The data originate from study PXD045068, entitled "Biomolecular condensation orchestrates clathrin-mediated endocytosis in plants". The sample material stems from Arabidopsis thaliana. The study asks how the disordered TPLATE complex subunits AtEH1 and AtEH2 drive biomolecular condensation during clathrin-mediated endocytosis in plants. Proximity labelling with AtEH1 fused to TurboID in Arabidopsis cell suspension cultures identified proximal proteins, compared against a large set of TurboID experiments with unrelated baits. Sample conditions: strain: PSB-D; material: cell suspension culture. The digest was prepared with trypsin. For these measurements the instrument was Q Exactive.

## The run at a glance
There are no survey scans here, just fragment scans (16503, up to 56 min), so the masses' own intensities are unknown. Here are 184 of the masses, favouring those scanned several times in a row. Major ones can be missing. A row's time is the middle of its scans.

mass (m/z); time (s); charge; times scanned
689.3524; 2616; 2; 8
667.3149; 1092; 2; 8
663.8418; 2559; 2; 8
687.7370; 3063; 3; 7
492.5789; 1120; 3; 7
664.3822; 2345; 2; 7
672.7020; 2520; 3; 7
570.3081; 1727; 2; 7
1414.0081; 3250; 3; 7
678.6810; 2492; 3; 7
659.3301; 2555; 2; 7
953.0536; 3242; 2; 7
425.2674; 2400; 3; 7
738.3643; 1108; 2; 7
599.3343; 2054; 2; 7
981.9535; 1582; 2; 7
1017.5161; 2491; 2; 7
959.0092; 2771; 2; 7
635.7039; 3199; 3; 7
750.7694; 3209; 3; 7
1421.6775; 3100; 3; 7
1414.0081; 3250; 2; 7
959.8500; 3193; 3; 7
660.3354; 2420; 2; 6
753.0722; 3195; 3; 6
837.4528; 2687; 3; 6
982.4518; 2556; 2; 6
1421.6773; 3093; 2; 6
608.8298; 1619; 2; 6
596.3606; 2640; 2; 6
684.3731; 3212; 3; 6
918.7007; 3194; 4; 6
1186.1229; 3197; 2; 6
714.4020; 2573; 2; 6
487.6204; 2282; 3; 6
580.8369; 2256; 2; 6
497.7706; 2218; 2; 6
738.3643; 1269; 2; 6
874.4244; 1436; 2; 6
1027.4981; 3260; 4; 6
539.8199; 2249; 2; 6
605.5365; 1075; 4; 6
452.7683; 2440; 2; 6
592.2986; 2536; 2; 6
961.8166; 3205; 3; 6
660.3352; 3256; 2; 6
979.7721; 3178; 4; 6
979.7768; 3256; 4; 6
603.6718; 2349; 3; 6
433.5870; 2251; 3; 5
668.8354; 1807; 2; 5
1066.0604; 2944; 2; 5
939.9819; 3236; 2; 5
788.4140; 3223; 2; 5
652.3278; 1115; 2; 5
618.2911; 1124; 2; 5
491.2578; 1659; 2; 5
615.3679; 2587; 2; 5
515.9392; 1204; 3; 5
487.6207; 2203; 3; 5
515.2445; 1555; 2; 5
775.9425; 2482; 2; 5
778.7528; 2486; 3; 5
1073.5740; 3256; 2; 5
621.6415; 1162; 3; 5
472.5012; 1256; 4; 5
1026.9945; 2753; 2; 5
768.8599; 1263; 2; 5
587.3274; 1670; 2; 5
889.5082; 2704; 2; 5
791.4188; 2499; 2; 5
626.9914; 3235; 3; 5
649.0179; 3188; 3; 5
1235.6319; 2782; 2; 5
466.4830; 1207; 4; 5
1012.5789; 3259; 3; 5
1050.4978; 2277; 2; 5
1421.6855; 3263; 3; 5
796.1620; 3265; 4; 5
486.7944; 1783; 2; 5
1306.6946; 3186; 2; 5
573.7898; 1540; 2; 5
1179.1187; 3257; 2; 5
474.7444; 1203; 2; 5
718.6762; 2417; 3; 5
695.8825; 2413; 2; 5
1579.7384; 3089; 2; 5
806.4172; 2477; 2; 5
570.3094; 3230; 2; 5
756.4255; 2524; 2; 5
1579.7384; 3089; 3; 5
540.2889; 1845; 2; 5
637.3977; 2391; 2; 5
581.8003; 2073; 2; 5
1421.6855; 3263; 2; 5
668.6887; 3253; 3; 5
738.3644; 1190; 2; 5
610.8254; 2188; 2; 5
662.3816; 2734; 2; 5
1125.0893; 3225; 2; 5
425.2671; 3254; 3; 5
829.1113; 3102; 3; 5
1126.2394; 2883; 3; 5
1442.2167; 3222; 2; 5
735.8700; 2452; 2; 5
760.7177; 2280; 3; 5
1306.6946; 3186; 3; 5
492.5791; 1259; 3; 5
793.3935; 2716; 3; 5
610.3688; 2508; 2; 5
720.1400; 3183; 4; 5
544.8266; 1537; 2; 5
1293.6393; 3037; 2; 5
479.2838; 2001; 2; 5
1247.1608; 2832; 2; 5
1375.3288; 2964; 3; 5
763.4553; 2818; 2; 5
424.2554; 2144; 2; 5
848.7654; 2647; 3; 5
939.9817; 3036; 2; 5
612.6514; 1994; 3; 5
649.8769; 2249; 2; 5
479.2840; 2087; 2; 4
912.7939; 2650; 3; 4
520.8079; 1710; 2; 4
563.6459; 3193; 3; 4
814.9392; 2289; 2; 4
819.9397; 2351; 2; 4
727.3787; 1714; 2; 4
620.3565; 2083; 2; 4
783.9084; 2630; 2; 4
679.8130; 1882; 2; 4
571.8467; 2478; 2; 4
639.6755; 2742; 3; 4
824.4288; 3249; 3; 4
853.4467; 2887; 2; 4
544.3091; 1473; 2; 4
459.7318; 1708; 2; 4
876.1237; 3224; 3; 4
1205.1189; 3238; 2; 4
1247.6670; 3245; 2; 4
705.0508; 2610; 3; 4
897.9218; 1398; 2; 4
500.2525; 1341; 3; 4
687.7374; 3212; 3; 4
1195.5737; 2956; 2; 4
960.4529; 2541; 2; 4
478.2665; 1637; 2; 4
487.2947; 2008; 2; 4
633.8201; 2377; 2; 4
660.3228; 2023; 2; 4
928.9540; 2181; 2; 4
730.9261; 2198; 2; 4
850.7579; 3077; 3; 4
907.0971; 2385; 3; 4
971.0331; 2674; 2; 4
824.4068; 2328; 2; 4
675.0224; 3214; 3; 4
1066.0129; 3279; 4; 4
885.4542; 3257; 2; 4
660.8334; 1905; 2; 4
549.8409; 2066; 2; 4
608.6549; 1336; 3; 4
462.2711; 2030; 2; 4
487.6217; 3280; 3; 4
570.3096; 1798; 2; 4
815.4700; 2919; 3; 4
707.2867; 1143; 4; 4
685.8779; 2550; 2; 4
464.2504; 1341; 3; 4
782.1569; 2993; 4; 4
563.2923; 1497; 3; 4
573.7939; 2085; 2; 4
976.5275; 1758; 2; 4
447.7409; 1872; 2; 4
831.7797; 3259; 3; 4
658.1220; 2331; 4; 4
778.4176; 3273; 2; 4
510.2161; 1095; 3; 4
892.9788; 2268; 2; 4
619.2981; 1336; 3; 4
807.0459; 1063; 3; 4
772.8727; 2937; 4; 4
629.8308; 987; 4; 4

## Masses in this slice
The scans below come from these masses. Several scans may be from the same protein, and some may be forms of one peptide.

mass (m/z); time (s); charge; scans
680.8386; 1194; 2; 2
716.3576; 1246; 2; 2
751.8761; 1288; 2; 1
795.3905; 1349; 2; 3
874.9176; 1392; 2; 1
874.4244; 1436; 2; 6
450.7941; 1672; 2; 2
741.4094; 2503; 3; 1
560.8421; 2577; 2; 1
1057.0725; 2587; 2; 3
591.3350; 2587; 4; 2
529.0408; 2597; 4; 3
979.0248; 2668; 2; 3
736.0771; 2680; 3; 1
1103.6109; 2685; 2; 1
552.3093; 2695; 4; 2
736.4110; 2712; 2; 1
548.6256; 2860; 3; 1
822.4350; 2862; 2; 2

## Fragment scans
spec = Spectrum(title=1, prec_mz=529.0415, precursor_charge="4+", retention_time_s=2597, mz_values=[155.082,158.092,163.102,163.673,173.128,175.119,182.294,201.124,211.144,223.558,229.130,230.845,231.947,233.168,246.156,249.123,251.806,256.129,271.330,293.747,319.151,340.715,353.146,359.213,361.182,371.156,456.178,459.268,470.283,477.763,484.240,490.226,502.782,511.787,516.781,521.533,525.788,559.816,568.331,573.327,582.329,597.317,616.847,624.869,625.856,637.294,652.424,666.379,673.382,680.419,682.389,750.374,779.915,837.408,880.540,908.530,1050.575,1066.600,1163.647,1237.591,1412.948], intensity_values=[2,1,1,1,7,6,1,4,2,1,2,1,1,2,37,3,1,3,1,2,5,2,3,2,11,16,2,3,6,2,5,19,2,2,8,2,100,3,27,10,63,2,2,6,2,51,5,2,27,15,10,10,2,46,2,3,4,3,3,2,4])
Explained peaks: 175.119 = y1 +R, 246.156 = y2 +A, 361.182 = y3 +D, 490.226 = y4 +E, 637.294 = y5 +F, 319.151 = y5²⁺, 750.374 = y6 +L, 837.408 = y7 +S, 470.283 = b4, 680.419 = b6 +PL, 340.715 = b6²⁺, 1050.575 = b10, 525.788 = b10²⁺, 1163.647 = b11 +I, 582.329 = b11²⁺, 682.389 = b13²⁺ +IS, 158.092 = y1-NH3, 229.130 = y2-NH3, 459.268 = b9-H2O²⁺, 516.781 = b10-H2O²⁺, 573.327 = b11-H2O²⁺, 673.382 = b13-H2O²⁺, 652.424 = a6, 155.082 = internal PG, 173.128 = internal IS-CO, 201.124 = internal IS, 211.144 = internal PL, 256.129 = internal PGT, 371.156 = internal PGTD, 484.240 = internal PGTDI
Sequence: RGQKPLPGTDIISLFEDAR (prob. 0.99)
From: Protein TPLATE (TPLATE, F4J8D3)

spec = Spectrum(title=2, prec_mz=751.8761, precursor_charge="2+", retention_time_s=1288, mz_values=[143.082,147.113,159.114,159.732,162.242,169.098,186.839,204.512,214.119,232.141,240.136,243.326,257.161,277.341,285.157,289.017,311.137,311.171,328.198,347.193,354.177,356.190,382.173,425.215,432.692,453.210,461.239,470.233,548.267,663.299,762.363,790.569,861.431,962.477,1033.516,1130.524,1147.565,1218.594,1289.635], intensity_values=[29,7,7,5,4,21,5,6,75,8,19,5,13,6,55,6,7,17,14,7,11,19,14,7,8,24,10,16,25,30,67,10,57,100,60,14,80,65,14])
Explained peaks: 147.113 = y1 +K, 347.193 = y3 +AE, 461.239 = y4 +N, 548.267 = y5 +S, 663.299 = y6 +D, 762.363 = y7 +V, 861.431 = y8 +V, 962.477 = y9 +T, 1033.516 = y10 +A, 1147.565 = y11 +N, 1218.594 = y12 +A, 1289.635 = y13 +A, 143.082 = b2 +AA, 214.119 = b3 +A, 285.157 = b4 +A, 356.190 = b5 +A, 470.233 = b6 +N, 1130.524 = y11-NH3, 453.210 = b6-NH3, 257.161 = a4, 328.198 = a5
Sequence: AAAAANATVVDSNAEK (prob. 0.99)
From: Protein TPLATE (TPLATE, F4J8D3)

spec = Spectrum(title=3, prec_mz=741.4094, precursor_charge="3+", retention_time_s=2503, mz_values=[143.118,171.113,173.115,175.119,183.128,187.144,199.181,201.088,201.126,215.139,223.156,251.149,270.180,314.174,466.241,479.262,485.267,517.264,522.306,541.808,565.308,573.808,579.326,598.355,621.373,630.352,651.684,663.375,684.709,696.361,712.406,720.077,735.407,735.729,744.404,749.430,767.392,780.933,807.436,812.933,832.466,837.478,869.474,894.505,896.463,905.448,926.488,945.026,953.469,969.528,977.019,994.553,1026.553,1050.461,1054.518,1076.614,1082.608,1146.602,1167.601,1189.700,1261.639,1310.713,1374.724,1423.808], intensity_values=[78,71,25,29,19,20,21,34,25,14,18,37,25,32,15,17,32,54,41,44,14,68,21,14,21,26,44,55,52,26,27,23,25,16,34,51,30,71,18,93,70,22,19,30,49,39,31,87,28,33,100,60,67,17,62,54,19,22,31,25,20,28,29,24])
Explained peaks: 175.119 = y1 +R, 522.306 = y4 +SLF, 621.373 = y5 +V, 749.430 = y6 +Q, 896.463 = y7 +M(+15.99), 517.264 = y8²⁺ +H, 1146.602 = y9 +L, 573.808 = y9²⁺, 1261.639 = y10 +D, 1374.724 = y11 +L, 744.404 = y12²⁺ +L, 812.933 = y13²⁺ +H, 869.474 = y14²⁺ +L, 926.488 = y15²⁺ +N, 977.019 = y16²⁺ +T, 651.684 = y16³⁺, 1026.553 = y17²⁺ +V, 684.709 = y17³⁺, 171.113 = b2 +AV, 270.180 = b3 +V, 485.267 = b5 +TN, 598.355 = b6 +L, 735.407 = b7 +H, 1076.614 = b10 +LLD, 1189.700 = b11 +L, 832.466 = y7-CH4SO, 969.528 = y8-CH4SO, 1082.608 = y9-CH4SO, 541.808 = y9-CH4SO²⁺, 1310.713 = y11-CH4SO, 1423.808 = y12-CH4SO, 712.406 = y12-CH4SO²⁺, 780.933 = y13-CH4SO²⁺, 837.478 = y14-CH4SO²⁺, 945.026 = y16-CH4SO²⁺, 994.553 = y17-CH4SO²⁺, 143.118 = a2, 720.077 = precursor-CH4SO³⁺, 735.729 = precursor-NH3³⁺, 223.156 = internal LH-CO, 251.149 = internal LH, 466.241 = internal TNLH, 479.262 = internal HLLD
Sequence: AVVTNLHLLDLHM(+15.99)QVSLFR (prob. 0.99)
From: Protein TPLATE (TPLATE, F4J8D3)

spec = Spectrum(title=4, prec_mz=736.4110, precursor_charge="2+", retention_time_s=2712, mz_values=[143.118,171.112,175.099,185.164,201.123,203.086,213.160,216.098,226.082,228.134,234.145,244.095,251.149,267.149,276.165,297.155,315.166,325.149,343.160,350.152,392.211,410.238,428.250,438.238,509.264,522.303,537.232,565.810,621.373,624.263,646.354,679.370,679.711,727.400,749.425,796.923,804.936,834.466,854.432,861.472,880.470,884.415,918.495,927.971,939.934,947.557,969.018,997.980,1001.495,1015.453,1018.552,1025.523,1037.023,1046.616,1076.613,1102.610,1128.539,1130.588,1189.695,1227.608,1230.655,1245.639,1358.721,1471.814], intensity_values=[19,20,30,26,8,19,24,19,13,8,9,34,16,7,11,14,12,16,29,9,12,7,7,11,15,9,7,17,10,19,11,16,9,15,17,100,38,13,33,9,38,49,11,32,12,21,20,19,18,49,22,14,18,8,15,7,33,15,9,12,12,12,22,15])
Against scan 3, this peptide measures about 750.40 Da lighter. The peaks in common include scan 3's y4, y5 and y6.
Explained peaks: 522.303 = y4, 621.373 = y5 +V, 749.425 = y6 +Q, 880.470 = y7 +M, 509.264 = y8²⁺ +H, 565.810 = y9²⁺ +L, 1245.639 = y10 +D, 1358.721 = y11 +L, 727.400 = precursor-H2O²⁺, 1471.814 = precursor
Sequence: LLDLHMQVSLFR (prob. 0.90)
From: Protein TPLATE (TPLATE, F4J8D3)

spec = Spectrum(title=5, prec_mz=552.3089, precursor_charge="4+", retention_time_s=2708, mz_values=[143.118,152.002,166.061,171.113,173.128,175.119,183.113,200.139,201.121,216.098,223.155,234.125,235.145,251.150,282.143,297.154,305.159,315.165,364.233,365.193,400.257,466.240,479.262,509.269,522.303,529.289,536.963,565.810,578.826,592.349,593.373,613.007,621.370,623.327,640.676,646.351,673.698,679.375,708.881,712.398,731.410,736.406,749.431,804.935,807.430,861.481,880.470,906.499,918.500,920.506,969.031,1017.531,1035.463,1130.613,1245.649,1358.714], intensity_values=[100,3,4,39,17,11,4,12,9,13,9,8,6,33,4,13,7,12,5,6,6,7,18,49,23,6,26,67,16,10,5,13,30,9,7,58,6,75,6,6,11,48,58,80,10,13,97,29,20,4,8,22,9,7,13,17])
Compared with scan 3, the neutral mass is about 16.00 Da lighter. Shared peaks include that scan's b2, y1, y4, y5 and y6. Shifted by that mass, divided by the ion's charge: scan 3's y7 to 880.470, y8²⁺ to 509.269, y9 to 1130.613, y9²⁺ to 565.810, y10 to 1245.649.
Explained peaks: 175.119 = y1 +R, 522.303 = y4 +SLF, 621.370 = y5 +V, 749.431 = y6 +Q, 880.470 = y7 +M, 1017.531 = y8 +H, 509.269 = y8²⁺, 1130.613 = y9 +L, 565.810 = y9²⁺, 1245.649 = y10 +D, 623.327 = y10²⁺, 1358.714 = y11 +L, 736.406 = y12²⁺ +L, 804.935 = y13²⁺ +H, 536.963 = y13³⁺, 861.481 = y14²⁺ +L, 918.500 = y15²⁺ +N, 969.031 = y16²⁺ +T, 646.351 = y16³⁺, 679.375 = y17³⁺ +V, 712.398 = y18³⁺ +V, 171.113 = b2 +AV, 529.289 = b14³⁺, 305.159 = y2-NH3, 143.118 = a2, 173.128 = internal VT-CO, 183.113 = internal VT-H2O, 201.121 = internal VT, 216.098 = internal TN, 223.155 = internal LH-CO, 251.150 = internal LH, 297.154 = internal VTN-H2O, 315.165 = internal VTN, 364.233 = internal LHL, 365.193 = internal NLH, 466.240 = internal TNLH, 479.262 = internal HLLD
Sequence: AVVTNLHLLDLHMQVSLFR (prob. 0.99)
From: Protein TPLATE (TPLATE, F4J8D3)

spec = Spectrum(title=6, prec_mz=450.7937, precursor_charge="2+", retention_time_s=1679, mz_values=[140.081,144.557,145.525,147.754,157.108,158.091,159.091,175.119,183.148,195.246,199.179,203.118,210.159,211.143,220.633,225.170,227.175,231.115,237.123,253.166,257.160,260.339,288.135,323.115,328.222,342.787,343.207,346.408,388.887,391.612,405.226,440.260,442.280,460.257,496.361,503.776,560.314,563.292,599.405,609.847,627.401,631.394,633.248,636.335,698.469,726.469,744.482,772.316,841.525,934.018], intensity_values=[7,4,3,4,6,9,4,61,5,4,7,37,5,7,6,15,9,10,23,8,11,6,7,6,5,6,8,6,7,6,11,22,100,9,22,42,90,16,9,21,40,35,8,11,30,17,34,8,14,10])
Explained peaks: 175.119 = y1 +R, 405.226 = y3 +MV, 631.394 = y5 +LL, 744.482 = y6 +L, 496.361 = b4, 627.401 = b5 +M, 726.469 = b6 +V, 157.108 = y1-H2O, 158.091 = y1-NH3, 257.160 = y2-NH3, 253.166 = b2-NH3, 599.405 = a5, 442.280 = precursor-NH3²⁺, 199.179 = internal LL-CO, 227.175 = internal LL, 231.115 = internal MV
Sequence: RLLLMVR (prob. 0.99)
From: Protein TPLATE (TPLATE, F4J8D3)

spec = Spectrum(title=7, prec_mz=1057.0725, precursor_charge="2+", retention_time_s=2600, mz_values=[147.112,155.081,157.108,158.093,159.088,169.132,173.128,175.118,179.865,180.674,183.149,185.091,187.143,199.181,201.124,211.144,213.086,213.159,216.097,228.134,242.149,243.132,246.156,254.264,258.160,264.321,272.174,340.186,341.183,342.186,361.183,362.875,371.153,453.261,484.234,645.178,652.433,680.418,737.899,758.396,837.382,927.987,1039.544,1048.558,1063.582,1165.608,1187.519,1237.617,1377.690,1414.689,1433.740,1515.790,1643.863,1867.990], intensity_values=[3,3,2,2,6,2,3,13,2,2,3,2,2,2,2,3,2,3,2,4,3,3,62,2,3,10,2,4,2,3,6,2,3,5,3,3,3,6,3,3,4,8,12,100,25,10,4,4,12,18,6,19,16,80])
The same neutral mass as scan 1, at another charge and at about the same time. The peaks in common include that scan's b6, y1, y2 and y3.
Explained peaks: 175.118 = y1 +R, 246.156 = y2 +A, 361.183 = y3 +D, 1063.582 = y9, 1433.740 = y13, 1643.863 = y15 +PL, 342.186 = b3 +RGQ, 680.418 = b6 +KPL, 1867.990 = b17, 157.108 = y1-H2O, 158.093 = y1-NH3, 453.261 = b4-NH3, 1048.558 = precursor-NH3²⁺, 155.081 = internal PG, 173.128 = internal IS-CO, 183.149 = internal PL-CO, 201.124 = internal IS, 211.144 = internal PL, 371.153 = internal PGTD
Sequence: RGQKPLPGTDIISLFEDAR (prob. 0.90)
From: Protein TPLATE (TPLATE, F4J8D3)

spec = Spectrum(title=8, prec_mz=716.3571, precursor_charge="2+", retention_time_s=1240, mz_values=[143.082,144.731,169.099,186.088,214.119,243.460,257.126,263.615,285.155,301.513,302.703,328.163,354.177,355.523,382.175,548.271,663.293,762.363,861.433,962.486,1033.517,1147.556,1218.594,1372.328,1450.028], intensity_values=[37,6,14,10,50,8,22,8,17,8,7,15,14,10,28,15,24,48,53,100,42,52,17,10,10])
Against scan 2, this peptide measures about 71.04 Da lighter. Recurring here: that scan's y5, y6, y7, y8, y9, y10, y11 and y12.
Explained peaks: 548.271 = y5, 663.293 = y6 +D, 762.363 = y7 +V, 861.433 = y8 +V, 962.486 = y9 +T, 1033.517 = y10 +A, 1147.556 = y11 +N, 1218.594 = y12 +A, 143.082 = b2 +AA, 214.119 = b3 +A, 285.155 = b4 +A, 382.175 = b5-NH3, 186.088 = internal AN, 257.126 = internal AAN, 328.163 = internal AAAN
Sequence: AAAANATVVDSNAEK (prob. 0.99)
From: Protein TPLATE (TPLATE, F4J8D3)

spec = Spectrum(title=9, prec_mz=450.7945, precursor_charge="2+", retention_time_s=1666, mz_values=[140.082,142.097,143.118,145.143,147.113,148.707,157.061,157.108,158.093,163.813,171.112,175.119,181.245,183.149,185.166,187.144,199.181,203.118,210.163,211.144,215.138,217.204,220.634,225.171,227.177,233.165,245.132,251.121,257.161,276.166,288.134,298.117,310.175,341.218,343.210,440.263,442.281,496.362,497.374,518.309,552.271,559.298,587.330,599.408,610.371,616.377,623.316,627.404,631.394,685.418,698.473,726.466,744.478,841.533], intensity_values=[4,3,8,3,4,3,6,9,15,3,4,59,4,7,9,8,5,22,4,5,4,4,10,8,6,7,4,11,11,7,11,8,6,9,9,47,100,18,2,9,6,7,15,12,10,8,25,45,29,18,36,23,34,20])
The same precursor as scan 6 and at about the same time. Recurring here: that scan's b4, b5, b6, y1, y5 and y6.
Explained peaks: 175.119 = y1 +R, 518.309 = y4 +LMV, 631.394 = y5 +L, 744.478 = y6 +L, 496.362 = b4, 627.404 = b5 +M, 726.466 = b6 +V, 157.108 = y1-H2O, 158.093 = y1-NH3, 257.161 = y2-NH3, 610.371 = b5-NH3, 599.408 = a5, 698.473 = a6, 442.281 = precursor-NH3²⁺, 199.181 = internal LL-CO, 227.177 = internal LL, 245.132 = internal LM
Sequence: RLLLMVR (prob. 0.99)
From: Protein TPLATE (TPLATE, F4J8D3)

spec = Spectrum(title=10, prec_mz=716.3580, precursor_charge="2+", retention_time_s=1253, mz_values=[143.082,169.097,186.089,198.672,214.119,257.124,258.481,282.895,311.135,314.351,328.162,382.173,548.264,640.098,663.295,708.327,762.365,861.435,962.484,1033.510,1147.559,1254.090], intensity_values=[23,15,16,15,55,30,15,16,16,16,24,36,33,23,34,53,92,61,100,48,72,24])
The same precursor as scan 8 and at about the same time. The peaks in common include that scan's b3, y5, y6, y7, y8, y9, y10 and y11.
Explained peaks: 548.264 = y5, 663.295 = y6 +D, 762.365 = y7 +V, 861.435 = y8 +V, 962.484 = y9 +T, 1033.510 = y10 +A, 1147.559 = y11 +N, 143.082 = b2 +AA, 214.119 = b3 +A, 382.173 = b5-NH3, 186.089 = internal AN, 257.124 = internal AAN, 328.162 = internal AAAN
Sequence: AAAANATVVDSNAEK (prob. 0.99)
From: Protein TPLATE (TPLATE, F4J8D3)

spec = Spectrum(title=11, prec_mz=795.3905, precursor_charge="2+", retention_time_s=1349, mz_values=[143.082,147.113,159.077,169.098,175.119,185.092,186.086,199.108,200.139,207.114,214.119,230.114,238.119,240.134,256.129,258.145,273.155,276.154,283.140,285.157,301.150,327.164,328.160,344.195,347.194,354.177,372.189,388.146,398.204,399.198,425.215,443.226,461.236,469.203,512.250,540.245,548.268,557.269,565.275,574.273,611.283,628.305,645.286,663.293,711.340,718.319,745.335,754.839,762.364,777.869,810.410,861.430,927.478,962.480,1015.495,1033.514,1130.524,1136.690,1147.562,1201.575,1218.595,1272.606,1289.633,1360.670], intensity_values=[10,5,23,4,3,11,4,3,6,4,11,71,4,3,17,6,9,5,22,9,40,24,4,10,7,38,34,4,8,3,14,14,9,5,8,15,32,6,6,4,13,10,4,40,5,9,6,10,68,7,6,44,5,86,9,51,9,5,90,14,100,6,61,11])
Compared with scan 2, the neutral mass is about 87.03 Da heavier. Shared peaks include that scan's y6, y7, y8, y9, y10, y11, y12 and y13. Moved by the same mass: scan 2's b2 to 230.114 (b3 here), b3 to 301.150 (b4 here), b4 to 372.189 (b5 here), b5 to 443.226 (b6 here), b6 to 557.269 (b7 here).
Explained peaks: 147.113 = y1 +K, 276.154 = y2 +E, 347.194 = y3 +A, 461.236 = y4 +N, 548.268 = y5 +S, 663.293 = y6 +D, 762.364 = y7 +V, 861.430 = y8 +V, 962.480 = y9 +T, 1033.514 = y10 +A, 1147.562 = y11 +N, 1218.595 = y12 +A, 1289.633 = y13 +A, 1360.670 = y14 +A, 159.077 = b2 +SA, 230.114 = b3 +A, 301.150 = b4 +A, 372.189 = b5 +A, 443.226 = b6 +A, 557.269 = b7 +N, 628.305 = b8 +A, 258.145 = y2-H2O, 645.286 = y6-H2O, 745.335 = y7-NH3, 1130.524 = y11-NH3, 565.275 = y11-H2O²⁺, 1201.575 = y12-NH3, 1272.606 = y13-NH3, 283.140 = b4-H2O, 354.177 = b5-H2O, 425.215 = b6-H2O, 540.245 = b7-NH3, 611.283 = b8-NH3, 711.340 = b9-H2O, 810.410 = b10-H2O, 273.155 = a4, 344.195 = a5, 143.082 = internal AA, 186.086 = internal AN, 214.119 = internal AAA, 285.157 = internal AAAA, 328.160 = internal AAAN, 388.146 = internal DSNA
Sequence: SAAAAANATVVDSNAEK (prob. 0.99)
From: Protein TPLATE (TPLATE, F4J8D3)

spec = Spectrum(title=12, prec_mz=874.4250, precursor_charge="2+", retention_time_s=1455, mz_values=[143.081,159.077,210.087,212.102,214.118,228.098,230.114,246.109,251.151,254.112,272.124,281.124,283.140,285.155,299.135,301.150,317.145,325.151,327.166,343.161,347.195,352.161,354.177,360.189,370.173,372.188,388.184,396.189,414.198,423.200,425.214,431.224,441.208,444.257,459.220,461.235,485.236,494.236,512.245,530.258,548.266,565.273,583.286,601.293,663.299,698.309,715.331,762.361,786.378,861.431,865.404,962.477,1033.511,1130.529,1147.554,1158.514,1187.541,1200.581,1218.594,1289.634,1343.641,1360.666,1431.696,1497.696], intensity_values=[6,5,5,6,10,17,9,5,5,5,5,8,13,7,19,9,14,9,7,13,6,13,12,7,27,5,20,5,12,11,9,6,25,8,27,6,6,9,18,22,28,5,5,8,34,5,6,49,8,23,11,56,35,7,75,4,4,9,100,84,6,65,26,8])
Compared with scan 11, the neutral mass is about 158.07 Da heavier. The peaks in common include scan 11's y7, y8, y9, y10, y11, y12, y13 and y14. Shifted by that mass: that scan's b2 to 317.145 (b4 here), b3 to 388.184 (b5 here), b4 to 459.220 (b6 here), b5 to 530.258 (b7 here), b6 to 601.293 (b8 here).
Explained peaks: 347.195 = y3 +AEK, 461.235 = y4 +N, 548.266 = y5 +S, 663.299 = y6 +D, 762.361 = y7 +V, 861.431 = y8 +V, 962.477 = y9 +T, 1033.511 = y10 +A, 1147.554 = y11 +N, 1218.594 = y12 +A, 1289.634 = y13 +A, 1360.666 = y14 +A, 1431.696 = y15 +A, 159.077 = b2 +AS, 246.109 = b3 +S, 317.145 = b4 +A, 388.184 = b5 +A, 459.220 = b6 +A, 530.258 = b7 +A, 601.293 = b8 +A, 715.331 = b9 +N, 786.378 = b10 +A, 1200.581 = b14, 1130.529 = y11-NH3, 565.273 = y11-H2O²⁺, 1343.641 = y14-NH3, 228.098 = b3-H2O, 299.135 = b4-H2O, 370.173 = b5-H2O, 441.208 = b6-H2O, 512.245 = b7-H2O, 583.286 = b8-H2O, 698.309 = b9-NH3, 360.189 = a5, 431.224 = a6, 143.081 = internal AA, 212.102 = internal SAA-H2O, 214.118 = internal AAA, 230.114 = internal SAA, 285.155 = internal AAAA, 301.150 = internal SAAA
Sequence: ASSAAAAANATVVDSNAEK (prob. 0.99)
From: Protein TPLATE (TPLATE, F4J8D3)

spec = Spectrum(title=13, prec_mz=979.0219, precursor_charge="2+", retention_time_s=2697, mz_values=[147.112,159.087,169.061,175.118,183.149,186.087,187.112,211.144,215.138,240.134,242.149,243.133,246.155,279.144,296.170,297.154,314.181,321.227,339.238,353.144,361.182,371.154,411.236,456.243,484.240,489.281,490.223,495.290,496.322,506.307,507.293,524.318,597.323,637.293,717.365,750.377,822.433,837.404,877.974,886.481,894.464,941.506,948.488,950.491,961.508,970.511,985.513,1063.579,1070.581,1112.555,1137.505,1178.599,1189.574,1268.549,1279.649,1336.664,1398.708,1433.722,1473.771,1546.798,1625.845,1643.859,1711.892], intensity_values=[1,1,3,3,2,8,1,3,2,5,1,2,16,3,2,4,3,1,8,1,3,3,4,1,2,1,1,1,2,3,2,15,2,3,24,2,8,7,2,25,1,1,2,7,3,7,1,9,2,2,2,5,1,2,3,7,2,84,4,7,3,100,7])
Compared with scan 7, the neutral mass is about 156.10 Da lighter. Recurring here: that scan's y1, y2, y3, y9, y13 and y15. Shifted by that mass: that scan's b3 to 186.087 (b2 here), b6 to 524.318 (b5 here), b17 to 1711.892 (b16 here).
Explained peaks: 175.118 = y1 +R, 246.155 = y2 +A, 361.182 = y3 +D, 490.223 = y4 +E, 637.293 = y5 +F, 750.377 = y6 +L, 837.404 = y7 +S, 950.491 = y8 +I, 1063.579 = y9 +I, 1178.599 = y10 +D, 1279.649 = y11 +T, 1336.664 = y12 +G, 1433.722 = y13 +P, 717.365 = y13²⁺, 1546.798 = y14 +L, 1643.859 = y15 +P, 822.433 = y15²⁺, 886.481 = y16²⁺ +K, 186.087 = b2 +GQ, 314.181 = b3 +K, 411.236 = b4 +P, 524.318 = b5 +L, 894.464 = b9, 1711.892 = b16, 1625.845 = y15-H2O, 877.974 = y16-NH3²⁺, 941.506 = y17-H2O²⁺, 169.061 = b2-NH3, 296.170 = b3-H2O, 297.154 = b3-NH3, 506.307 = b5-H2O, 507.293 = b5-NH3, 496.322 = a5, 970.511 = precursor-NH3²⁺, 183.149 = internal PL-CO, 211.144 = internal PL, 339.238 = internal KPL, 371.154 = internal PGTD, 484.240 = internal PGTDI, 597.323 = internal PGTDII
Sequence: GQKPLPGTDIISLFEDAR (prob. 0.99)
From: Protein TPLATE (TPLATE, F4J8D3)

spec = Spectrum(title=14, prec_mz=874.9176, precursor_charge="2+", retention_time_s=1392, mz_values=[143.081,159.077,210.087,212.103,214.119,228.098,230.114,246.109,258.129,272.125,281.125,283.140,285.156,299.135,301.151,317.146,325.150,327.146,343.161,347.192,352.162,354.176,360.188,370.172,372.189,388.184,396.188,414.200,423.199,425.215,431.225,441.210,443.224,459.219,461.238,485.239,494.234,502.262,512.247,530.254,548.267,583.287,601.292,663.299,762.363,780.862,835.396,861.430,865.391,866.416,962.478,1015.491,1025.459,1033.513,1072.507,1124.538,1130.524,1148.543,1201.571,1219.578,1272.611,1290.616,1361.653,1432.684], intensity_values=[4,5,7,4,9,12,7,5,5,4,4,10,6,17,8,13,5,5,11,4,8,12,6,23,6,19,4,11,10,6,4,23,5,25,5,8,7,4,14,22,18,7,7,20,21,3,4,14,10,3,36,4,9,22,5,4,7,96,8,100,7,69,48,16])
Against scan 12, this peptide measures about 0.99 Da heavier. The peaks in common include scan 12's y3, y4, y5, y6, y7, y8, y9 and y10. Shifted by that mass: that scan's b14 to 1201.571, y11 to 1148.543, y12 to 1219.578, y13 to 1290.616, y14 to 1361.653.
Explained peaks: 347.192 = y3 +AEK, 461.238 = y4 +N, 548.267 = y5 +S, 663.299 = y6 +D, 762.363 = y7 +V, 861.430 = y8 +V, 962.478 = y9 +T, 1033.513 = y10 +A, 1148.543 = y11 +N(+0.98), 1219.578 = y12 +A, 1290.616 = y13 +A, 1361.653 = y14 +A, 1432.684 = y15 +A, 159.077 = b2 +AS, 246.109 = b3 +S, 317.146 = b4 +A, 388.184 = b5 +A, 459.219 = b6 +A, 530.254 = b7 +A, 601.292 = b8 +A, 1201.571 = b14, 443.224 = y4-H2O, 1130.524 = y11-H2O, 1272.611 = y13-H2O, 228.098 = b3-H2O, 299.135 = b4-H2O, 370.172 = b5-H2O, 441.210 = b6-H2O, 512.247 = b7-H2O, 583.287 = b8-H2O, 360.188 = a5, 431.225 = a6, 502.262 = a7, 143.081 = internal AA, 212.103 = internal SAA-H2O, 214.119 = internal AAA, 230.114 = internal SAA, 285.156 = internal AAAA, 301.151 = internal SAAA
Sequence: ASSAAAAAN(+0.98)ATVVDSNAEK (prob. 0.99)
From: Protein TPLATE (TPLATE, F4J8D3)

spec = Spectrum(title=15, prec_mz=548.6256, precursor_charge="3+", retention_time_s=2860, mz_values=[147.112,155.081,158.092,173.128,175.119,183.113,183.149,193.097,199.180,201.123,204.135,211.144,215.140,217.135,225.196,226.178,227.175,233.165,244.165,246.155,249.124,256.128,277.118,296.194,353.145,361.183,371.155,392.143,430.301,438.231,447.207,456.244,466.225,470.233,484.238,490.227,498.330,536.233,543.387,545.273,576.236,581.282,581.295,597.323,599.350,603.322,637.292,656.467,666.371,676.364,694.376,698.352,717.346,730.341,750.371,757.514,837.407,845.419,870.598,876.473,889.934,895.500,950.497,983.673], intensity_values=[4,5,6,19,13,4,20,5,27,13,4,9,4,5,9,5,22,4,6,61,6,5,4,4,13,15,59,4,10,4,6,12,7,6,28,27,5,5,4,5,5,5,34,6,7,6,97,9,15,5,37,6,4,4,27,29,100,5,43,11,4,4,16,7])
Relative to scan 13, this peptide measures about 313.17 Da lighter. The peaks in common include scan 13's y1, y2, y3, y4, y5, y6, y7 and y8. Moved by the same mass: that scan's b5 to 211.144 (b2 here), b9 to 581.295 (b6 here).
Explained peaks: 175.119 = y1 +R, 246.155 = y2 +A, 361.183 = y3 +D, 490.227 = y4 +E, 637.292 = y5 +F, 750.371 = y6 +L, 837.407 = y7 +S, 950.497 = y8 +I, 211.144 = b2 +PL, 581.295 = b6, 694.376 = b7 +I, 158.092 = y1-NH3, 676.364 = b7-H2O, 876.473 = b9-H2O, 183.149 = a2, 155.081 = internal PG, 173.128 = internal IS-CO, 183.113 = internal IS-H2O, 199.180 = internal II-CO, 201.123 = internal IS, 227.175 = internal II, 249.124 = internal FE-CO, 256.128 = internal PGT, 277.118 = internal FE, 371.155 = internal PGTD, 392.143 = internal FED, 484.238 = internal PGTDI, 597.323 = internal PGTDII
Sequence: PLPGTDIISLFEDAR (prob. 0.99)
From: Protein TPLATE (TPLATE, F4J8D3)

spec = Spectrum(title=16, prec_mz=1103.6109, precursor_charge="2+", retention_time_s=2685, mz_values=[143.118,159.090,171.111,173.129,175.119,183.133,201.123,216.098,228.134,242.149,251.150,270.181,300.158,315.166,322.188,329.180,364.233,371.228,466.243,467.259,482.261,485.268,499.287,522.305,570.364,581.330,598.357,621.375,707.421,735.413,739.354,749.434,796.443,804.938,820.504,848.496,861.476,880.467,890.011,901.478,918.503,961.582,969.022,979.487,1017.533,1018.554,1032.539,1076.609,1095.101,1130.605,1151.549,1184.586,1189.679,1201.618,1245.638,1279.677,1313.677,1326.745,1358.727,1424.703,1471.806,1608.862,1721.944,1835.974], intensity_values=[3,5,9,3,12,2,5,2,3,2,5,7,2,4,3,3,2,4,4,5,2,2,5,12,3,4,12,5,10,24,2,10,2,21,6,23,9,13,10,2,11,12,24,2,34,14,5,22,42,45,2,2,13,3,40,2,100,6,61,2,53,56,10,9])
Same neutral mass as scan 5, at another charge and at about the same time. Shared peaks include that scan's y8, y9, y10, y11, y13²⁺, y14²⁺, y15²⁺ and y16²⁺.
Explained peaks: 175.119 = y1 +R, 322.188 = y2 +F, 522.305 = y4 +SL, 621.375 = y5 +V, 749.434 = y6 +Q, 880.467 = y7 +M, 1017.533 = y8 +H, 1130.605 = y9 +L, 1245.638 = y10 +D, 1358.727 = y11 +L, 1471.806 = y12 +L, 1608.862 = y13 +H, 804.938 = y13²⁺, 1721.944 = y14 +L, 861.476 = y14²⁺, 1835.974 = y15 +N, 918.503 = y15²⁺, 969.022 = y16²⁺ +T, 1018.554 = y17²⁺ +V, 171.111 = b2 +AV, 270.181 = b3 +V, 371.228 = b4 +T, 485.268 = b5 +N, 598.357 = b6 +L, 735.413 = b7 +H, 848.496 = b8 +L, 961.582 = b9 +L, 1076.609 = b10 +D, 1189.679 = b11 +L, 1326.745 = b12 +H, 467.259 = b5-H2O, 581.330 = b6-NH3, 143.118 = a2, 570.364 = a6, 707.421 = a7, 820.504 = a8, 1095.101 = precursor-NH3²⁺, 173.129 = internal VT-CO, 201.123 = internal VT, 216.098 = internal TN, 228.134 = internal NL, 251.150 = internal LH, 315.166 = internal VTN, 329.180 = internal TNL, 364.233 = internal LHL, 466.243 = internal TNLH
Sequence: AVVTNLHLLDLHMQVSLFR (prob. 0.99)
From: Protein TPLATE (TPLATE, F4J8D3)

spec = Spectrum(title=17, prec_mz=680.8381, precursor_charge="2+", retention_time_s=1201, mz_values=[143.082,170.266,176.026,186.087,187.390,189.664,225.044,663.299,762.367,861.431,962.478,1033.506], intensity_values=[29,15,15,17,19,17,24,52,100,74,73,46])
Relative to scan 8, this peptide measures about 71.04 Da lighter. Shared peaks include scan 8's b2, y6, y7, y8, y9 and y10.
Explained peaks: 663.299 = y6, 762.367 = y7 +V, 861.431 = y8 +V, 962.478 = y9 +T, 1033.506 = y10 +A, 143.082 = b2 +AA, 186.087 = internal AN
Sequence: AAANATVVDSNAEK (prob. 0.90)
From: Protein TPLATE (TPLATE, F4J8D3)

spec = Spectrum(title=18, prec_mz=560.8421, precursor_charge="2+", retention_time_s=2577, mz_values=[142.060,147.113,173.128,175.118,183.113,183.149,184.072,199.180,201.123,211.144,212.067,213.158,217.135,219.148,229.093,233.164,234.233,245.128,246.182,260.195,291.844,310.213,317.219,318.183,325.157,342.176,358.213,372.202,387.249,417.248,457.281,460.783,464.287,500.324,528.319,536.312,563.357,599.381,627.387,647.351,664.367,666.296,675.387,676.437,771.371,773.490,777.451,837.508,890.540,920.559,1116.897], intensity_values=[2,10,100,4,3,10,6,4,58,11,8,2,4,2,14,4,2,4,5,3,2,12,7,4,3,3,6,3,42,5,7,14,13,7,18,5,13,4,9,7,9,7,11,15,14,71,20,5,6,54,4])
Explained peaks: 147.113 = y1 +K, 246.182 = y2 +V, 317.219 = y3 +A, 464.287 = y4 +F, 563.357 = y5 +V, 676.437 = y6 +L, 773.490 = y7 +P, 387.249 = y7²⁺, 920.559 = y8 +F, 460.783 = y8²⁺, 201.123 = b2 +TV, 183.113 = b2-H2O, 173.128 = a2, 183.149 = internal PL-CO, 211.144 = internal PL, 213.158 = internal LV, 217.135 = internal FP-CO, 245.128 = internal FP, 310.213 = internal PLV, 318.183 = internal VFA, 358.213 = internal FPL, 417.248 = internal VFAV, 457.281 = internal VFPL, 528.319 = internal PLVFA, 627.387 = internal PLVFAV
Sequence: TVFPLVFAVK (prob. 0.99)
From: Protein TPLATE (TPLATE, F4J8D3)

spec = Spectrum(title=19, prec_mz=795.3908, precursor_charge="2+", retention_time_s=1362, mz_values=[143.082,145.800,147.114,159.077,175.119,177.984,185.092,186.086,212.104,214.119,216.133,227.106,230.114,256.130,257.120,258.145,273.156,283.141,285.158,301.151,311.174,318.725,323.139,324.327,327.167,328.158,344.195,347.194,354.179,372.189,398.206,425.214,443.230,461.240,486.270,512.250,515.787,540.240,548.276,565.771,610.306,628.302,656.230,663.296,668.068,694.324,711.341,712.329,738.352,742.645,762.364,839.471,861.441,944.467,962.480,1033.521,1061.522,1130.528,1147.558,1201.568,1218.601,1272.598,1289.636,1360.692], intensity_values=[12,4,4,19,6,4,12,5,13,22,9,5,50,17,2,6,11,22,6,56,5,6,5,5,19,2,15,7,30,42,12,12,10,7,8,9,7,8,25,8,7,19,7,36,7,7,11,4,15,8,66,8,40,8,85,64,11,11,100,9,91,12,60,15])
Same precursor as scan 11 and at about the same time. The peaks in common include that scan's y6, y7, y8, y9, y10, y11, y12 and y13.
Explained peaks: 147.114 = y1 +K, 347.194 = y3 +AE, 461.240 = y4 +N, 663.296 = y6 +DS, 762.364 = y7 +V, 861.441 = y8 +V, 962.480 = y9 +T, 1033.521 = y10 +A, 1147.558 = y11 +N, 1218.601 = y12 +A, 1289.636 = y13 +A, 159.077 = b2 +SA, 230.114 = b3 +A, 301.151 = b4 +A, 372.189 = b5 +A, 443.230 = b6 +A, 628.302 = b8 +NA, 258.145 = y2-H2O, 944.467 = y9-H2O, 1130.528 = y11-NH3, 565.771 = y11-NH3²⁺, 1201.568 = y12-NH3, 212.104 = b3-H2O, 283.141 = b4-H2O, 354.179 = b5-H2O, 425.214 = b6-H2O, 540.240 = b7-NH3, 711.341 = b9-H2O, 712.329 = b9-NH3, 273.156 = a4, 344.195 = a5, 143.082 = internal AA, 214.119 = internal AAA, 285.158 = internal AAAA
Sequence: SAAAAANATVVDSNAEK (prob. 0.99)
From: Protein TPLATE (TPLATE, F4J8D3)

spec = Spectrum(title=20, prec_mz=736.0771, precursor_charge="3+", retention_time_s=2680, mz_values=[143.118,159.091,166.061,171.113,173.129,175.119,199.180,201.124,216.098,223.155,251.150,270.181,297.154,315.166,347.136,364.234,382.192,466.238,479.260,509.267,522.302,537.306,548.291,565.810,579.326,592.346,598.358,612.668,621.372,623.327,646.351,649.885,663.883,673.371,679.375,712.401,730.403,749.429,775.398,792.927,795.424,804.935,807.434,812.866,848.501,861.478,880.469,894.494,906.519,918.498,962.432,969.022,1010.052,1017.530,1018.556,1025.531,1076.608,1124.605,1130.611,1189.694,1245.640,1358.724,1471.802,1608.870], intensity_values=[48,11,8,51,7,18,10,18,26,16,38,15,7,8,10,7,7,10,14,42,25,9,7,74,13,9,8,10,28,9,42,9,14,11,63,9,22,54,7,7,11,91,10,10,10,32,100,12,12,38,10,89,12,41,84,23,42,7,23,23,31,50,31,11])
The same neutral mass as scan 16, in a different charge state and at about the same time. Shared peaks include scan 16's y11, y12, y13, y13²⁺, y14²⁺, y15²⁺, y16²⁺ and y17²⁺.
Explained peaks: 175.119 = y1 +R, 522.302 = y4 +SLF, 621.372 = y5 +V, 749.429 = y6 +Q, 880.469 = y7 +M, 1017.530 = y8 +H, 509.267 = y8²⁺, 1130.611 = y9 +L, 565.810 = y9²⁺, 1245.640 = y10 +D, 623.327 = y10²⁺, 1358.724 = y11 +L, 1471.802 = y12 +L, 1608.870 = y13 +H, 804.935 = y13²⁺, 861.478 = y14²⁺ +L, 918.498 = y15²⁺ +N, 969.022 = y16²⁺ +T, 646.351 = y16³⁺, 1018.556 = y17²⁺ +V, 679.375 = y17³⁺, 712.401 = y18³⁺ +V, 171.113 = b2 +AV, 270.181 = b3 +V, 598.358 = b6 +TNL, 848.501 = b8 +HL, 1076.608 = b10 +LD, 1189.694 = b11 +L, 663.883 = b12²⁺ +H, 1010.052 = y17-NH3²⁺, 143.118 = a2, 730.403 = precursor-NH3³⁺, 173.129 = internal VT-CO, 201.124 = internal VT, 216.098 = internal TN, 223.155 = internal LH-CO, 251.150 = internal LH, 297.154 = internal VTN-H2O, 315.166 = internal VTN, 364.234 = internal LHL, 382.192 = internal LHM, 466.238 = internal TNLH, 479.260 = internal HLLD
Sequence: AVVTNLHLLDLHMQVSLFR (prob. 0.99)
From: Protein TPLATE (TPLATE, F4J8D3)

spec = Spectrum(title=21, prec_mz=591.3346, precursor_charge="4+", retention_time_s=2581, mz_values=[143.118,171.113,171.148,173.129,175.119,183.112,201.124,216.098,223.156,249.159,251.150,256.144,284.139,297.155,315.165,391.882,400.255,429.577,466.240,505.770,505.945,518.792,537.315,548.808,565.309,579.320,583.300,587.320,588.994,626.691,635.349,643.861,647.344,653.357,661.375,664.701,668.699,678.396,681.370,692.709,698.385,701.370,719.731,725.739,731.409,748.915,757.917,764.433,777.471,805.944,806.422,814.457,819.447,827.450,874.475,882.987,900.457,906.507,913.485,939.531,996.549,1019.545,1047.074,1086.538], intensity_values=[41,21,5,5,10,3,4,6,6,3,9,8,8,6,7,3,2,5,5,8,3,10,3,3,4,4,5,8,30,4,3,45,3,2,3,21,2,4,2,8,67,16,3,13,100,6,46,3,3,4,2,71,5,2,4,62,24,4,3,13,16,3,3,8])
Against scan 20, this peptide measures about 156.10 Da heavier. Shared peaks include that scan's b2 and y1. Moved by the same mass, divided by the ion's charge: that scan's y5 to 777.471 (y6 here), y8²⁺ to 587.320 (y9²⁺ here), y9²⁺ to 643.861 (y10²⁺ here), y10²⁺ to 701.370 (y11²⁺ here), y13²⁺ to 882.987 (y14²⁺ here).
Explained peaks: 175.119 = y1 +R, 777.471 = y6, 518.792 = y8²⁺ +MQ, 587.320 = y9²⁺ +H, 391.882 = y9³⁺, 643.861 = y10²⁺ +L, 429.577 = y10³⁺, 701.370 = y11²⁺ +D, 757.917 = y12²⁺ +L, 814.457 = y13²⁺ +L, 882.987 = y14²⁺ +H, 588.994 = y14³⁺, 939.531 = y15²⁺ +L, 626.691 = y15³⁺, 996.549 = y16²⁺ +N, 664.701 = y16³⁺, 1047.074 = y17²⁺ +T, 698.385 = y17³⁺, 731.409 = y18³⁺ +V, 548.808 = y18⁴⁺, 764.433 = y19³⁺ +V, 171.113 = b2 +AV, 661.375 = y5-NH3, 1019.545 = y8-NH3, 635.349 = y10-NH3²⁺, 748.915 = y12-H2O²⁺, 805.944 = y13-NH3²⁺, 874.475 = y14-NH3²⁺, 143.118 = a2, 173.129 = internal VT-CO, 183.112 = internal VT-H2O, 201.124 = internal VT, 216.098 = internal TN, 223.156 = internal LH-CO, 251.150 = internal LH, 297.155 = internal VTN-H2O, 315.165 = internal VTN, 466.240 = internal TNLH
Sequence: AVVTNLHLLDLHMQVSLFRR (prob. 0.99)
From: Protein TPLATE (TPLATE, F4J8D3)

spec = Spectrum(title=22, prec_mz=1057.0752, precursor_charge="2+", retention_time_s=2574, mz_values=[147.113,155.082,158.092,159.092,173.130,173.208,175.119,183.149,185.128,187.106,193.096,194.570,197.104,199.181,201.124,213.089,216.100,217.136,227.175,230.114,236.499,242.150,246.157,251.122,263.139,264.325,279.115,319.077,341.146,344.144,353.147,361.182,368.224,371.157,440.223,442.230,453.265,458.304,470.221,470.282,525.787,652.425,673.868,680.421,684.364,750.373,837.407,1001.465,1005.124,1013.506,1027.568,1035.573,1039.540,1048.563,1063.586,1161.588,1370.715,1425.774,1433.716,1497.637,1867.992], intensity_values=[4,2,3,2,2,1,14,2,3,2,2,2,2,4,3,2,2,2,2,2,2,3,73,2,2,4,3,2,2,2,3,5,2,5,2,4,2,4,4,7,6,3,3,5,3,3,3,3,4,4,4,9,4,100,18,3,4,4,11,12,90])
The same neutral mass as scan 1, in a different charge state and at about the same time. Recurring here: scan 1's b4, b6, b10²⁺, y1, y2, y3, y6 and y7.
Explained peaks: 175.119 = y1 +R, 246.157 = y2 +A, 361.182 = y3 +D, 750.373 = y6 +LFE, 837.407 = y7 +S, 1063.586 = y9 +II, 1433.716 = y13, 470.282 = b4, 680.421 = b6 +PL, 525.787 = b10²⁺, 1867.992 = b17, 158.092 = y1-NH3, 1161.588 = y10-NH3, 197.104 = b2-NH3, 453.265 = b4-NH3, 673.868 = b13-NH3²⁺, 652.425 = a6, 1048.563 = precursor-NH3²⁺, 155.082 = internal PG, 173.130 = internal IS-CO, 199.181 = internal II-CO, 201.124 = internal IS, 227.175 = internal II, 371.157 = internal PGTD
Sequence: RGQKPLPGTDIISLFEDAR (prob. 0.90)
From: Protein TPLATE (TPLATE, F4J8D3)

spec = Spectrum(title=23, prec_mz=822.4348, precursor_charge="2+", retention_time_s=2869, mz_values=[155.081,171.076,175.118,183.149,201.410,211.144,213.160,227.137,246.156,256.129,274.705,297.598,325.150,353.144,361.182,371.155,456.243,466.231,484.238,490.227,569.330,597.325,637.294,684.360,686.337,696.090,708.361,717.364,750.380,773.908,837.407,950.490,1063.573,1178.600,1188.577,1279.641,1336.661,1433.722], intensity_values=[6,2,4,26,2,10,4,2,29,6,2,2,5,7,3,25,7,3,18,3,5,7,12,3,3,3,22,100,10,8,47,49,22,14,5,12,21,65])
The same neutral mass as scan 15, in a different charge state and at about the same time. The peaks in common include that scan's y1, y2, y3, y4, y5, y6, y7 and y8.
Explained peaks: 175.118 = y1 +R, 246.156 = y2 +A, 361.182 = y3 +D, 490.227 = y4 +E, 637.294 = y5 +F, 750.380 = y6 +L, 837.407 = y7 +S, 950.490 = y8 +I, 1063.573 = y9 +I, 1178.600 = y10 +D, 1279.641 = y11 +T, 1336.661 = y12 +G, 1433.722 = y13 +P, 717.364 = y13²⁺, 773.908 = y14²⁺ +L, 211.144 = b2 +PL, 708.361 = y13-H2O²⁺, 183.149 = a2, 155.081 = internal PG, 256.129 = internal PGT, 371.155 = internal PGTD, 484.238 = internal PGTDI, 597.325 = internal PGTDII
Sequence: PLPGTDIISLFEDAR (prob. 0.99)
From: Protein TPLATE (TPLATE, F4J8D3)

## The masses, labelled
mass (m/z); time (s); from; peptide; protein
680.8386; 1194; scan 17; AAANATVVDSNAEK; TPLATE
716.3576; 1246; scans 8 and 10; AAAANATVVDSNAEK; TPLATE
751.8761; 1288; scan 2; AAAAANATVVDSNAEK; TPLATE
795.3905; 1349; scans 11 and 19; SAAAAANATVVDSNAEK; TPLATE
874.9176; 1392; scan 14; ASSAAAAAN(+0.98)ATVVDSNAEK; TPLATE
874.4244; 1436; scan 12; ASSAAAAANATVVDSNAEK; TPLATE
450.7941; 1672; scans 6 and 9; RLLLMVR; TPLATE
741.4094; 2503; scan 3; AVVTNLHLLDLHM(+15.99)QVSLFR; TPLATE
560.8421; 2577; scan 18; TVFPLVFAVK; TPLATE
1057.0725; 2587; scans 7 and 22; RGQKPLPGTDIISLFEDAR; TPLATE
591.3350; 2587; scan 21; AVVTNLHLLDLHMQVSLFRR; TPLATE
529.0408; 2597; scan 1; RGQKPLPGTDIISLFEDAR; TPLATE
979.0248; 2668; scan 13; GQKPLPGTDIISLFEDAR; TPLATE
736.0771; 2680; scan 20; AVVTNLHLLDLHMQVSLFR; TPLATE
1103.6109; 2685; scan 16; AVVTNLHLLDLHMQVSLFR; TPLATE
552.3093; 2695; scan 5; AVVTNLHLLDLHMQVSLFR; TPLATE
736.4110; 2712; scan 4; LLDLHMQVSLFR; TPLATE
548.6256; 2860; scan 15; PLPGTDIISLFEDAR; TPLATE
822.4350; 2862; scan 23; PLPGTDIISLFEDAR; TPLATE

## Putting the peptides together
- Scans 1, 2, 3, 4, 5, 6, 7, 8, 9, 10, 11, 12, 13, 14, 15, 16, 17, 18, 19, 20, 21, 22 and 23: 13 peptides of Protein TPLATE (TPLATE, F4J8D3). These scans cover residues 251-260, 276-294, 365-390 and 422-440 of its 1176 residues.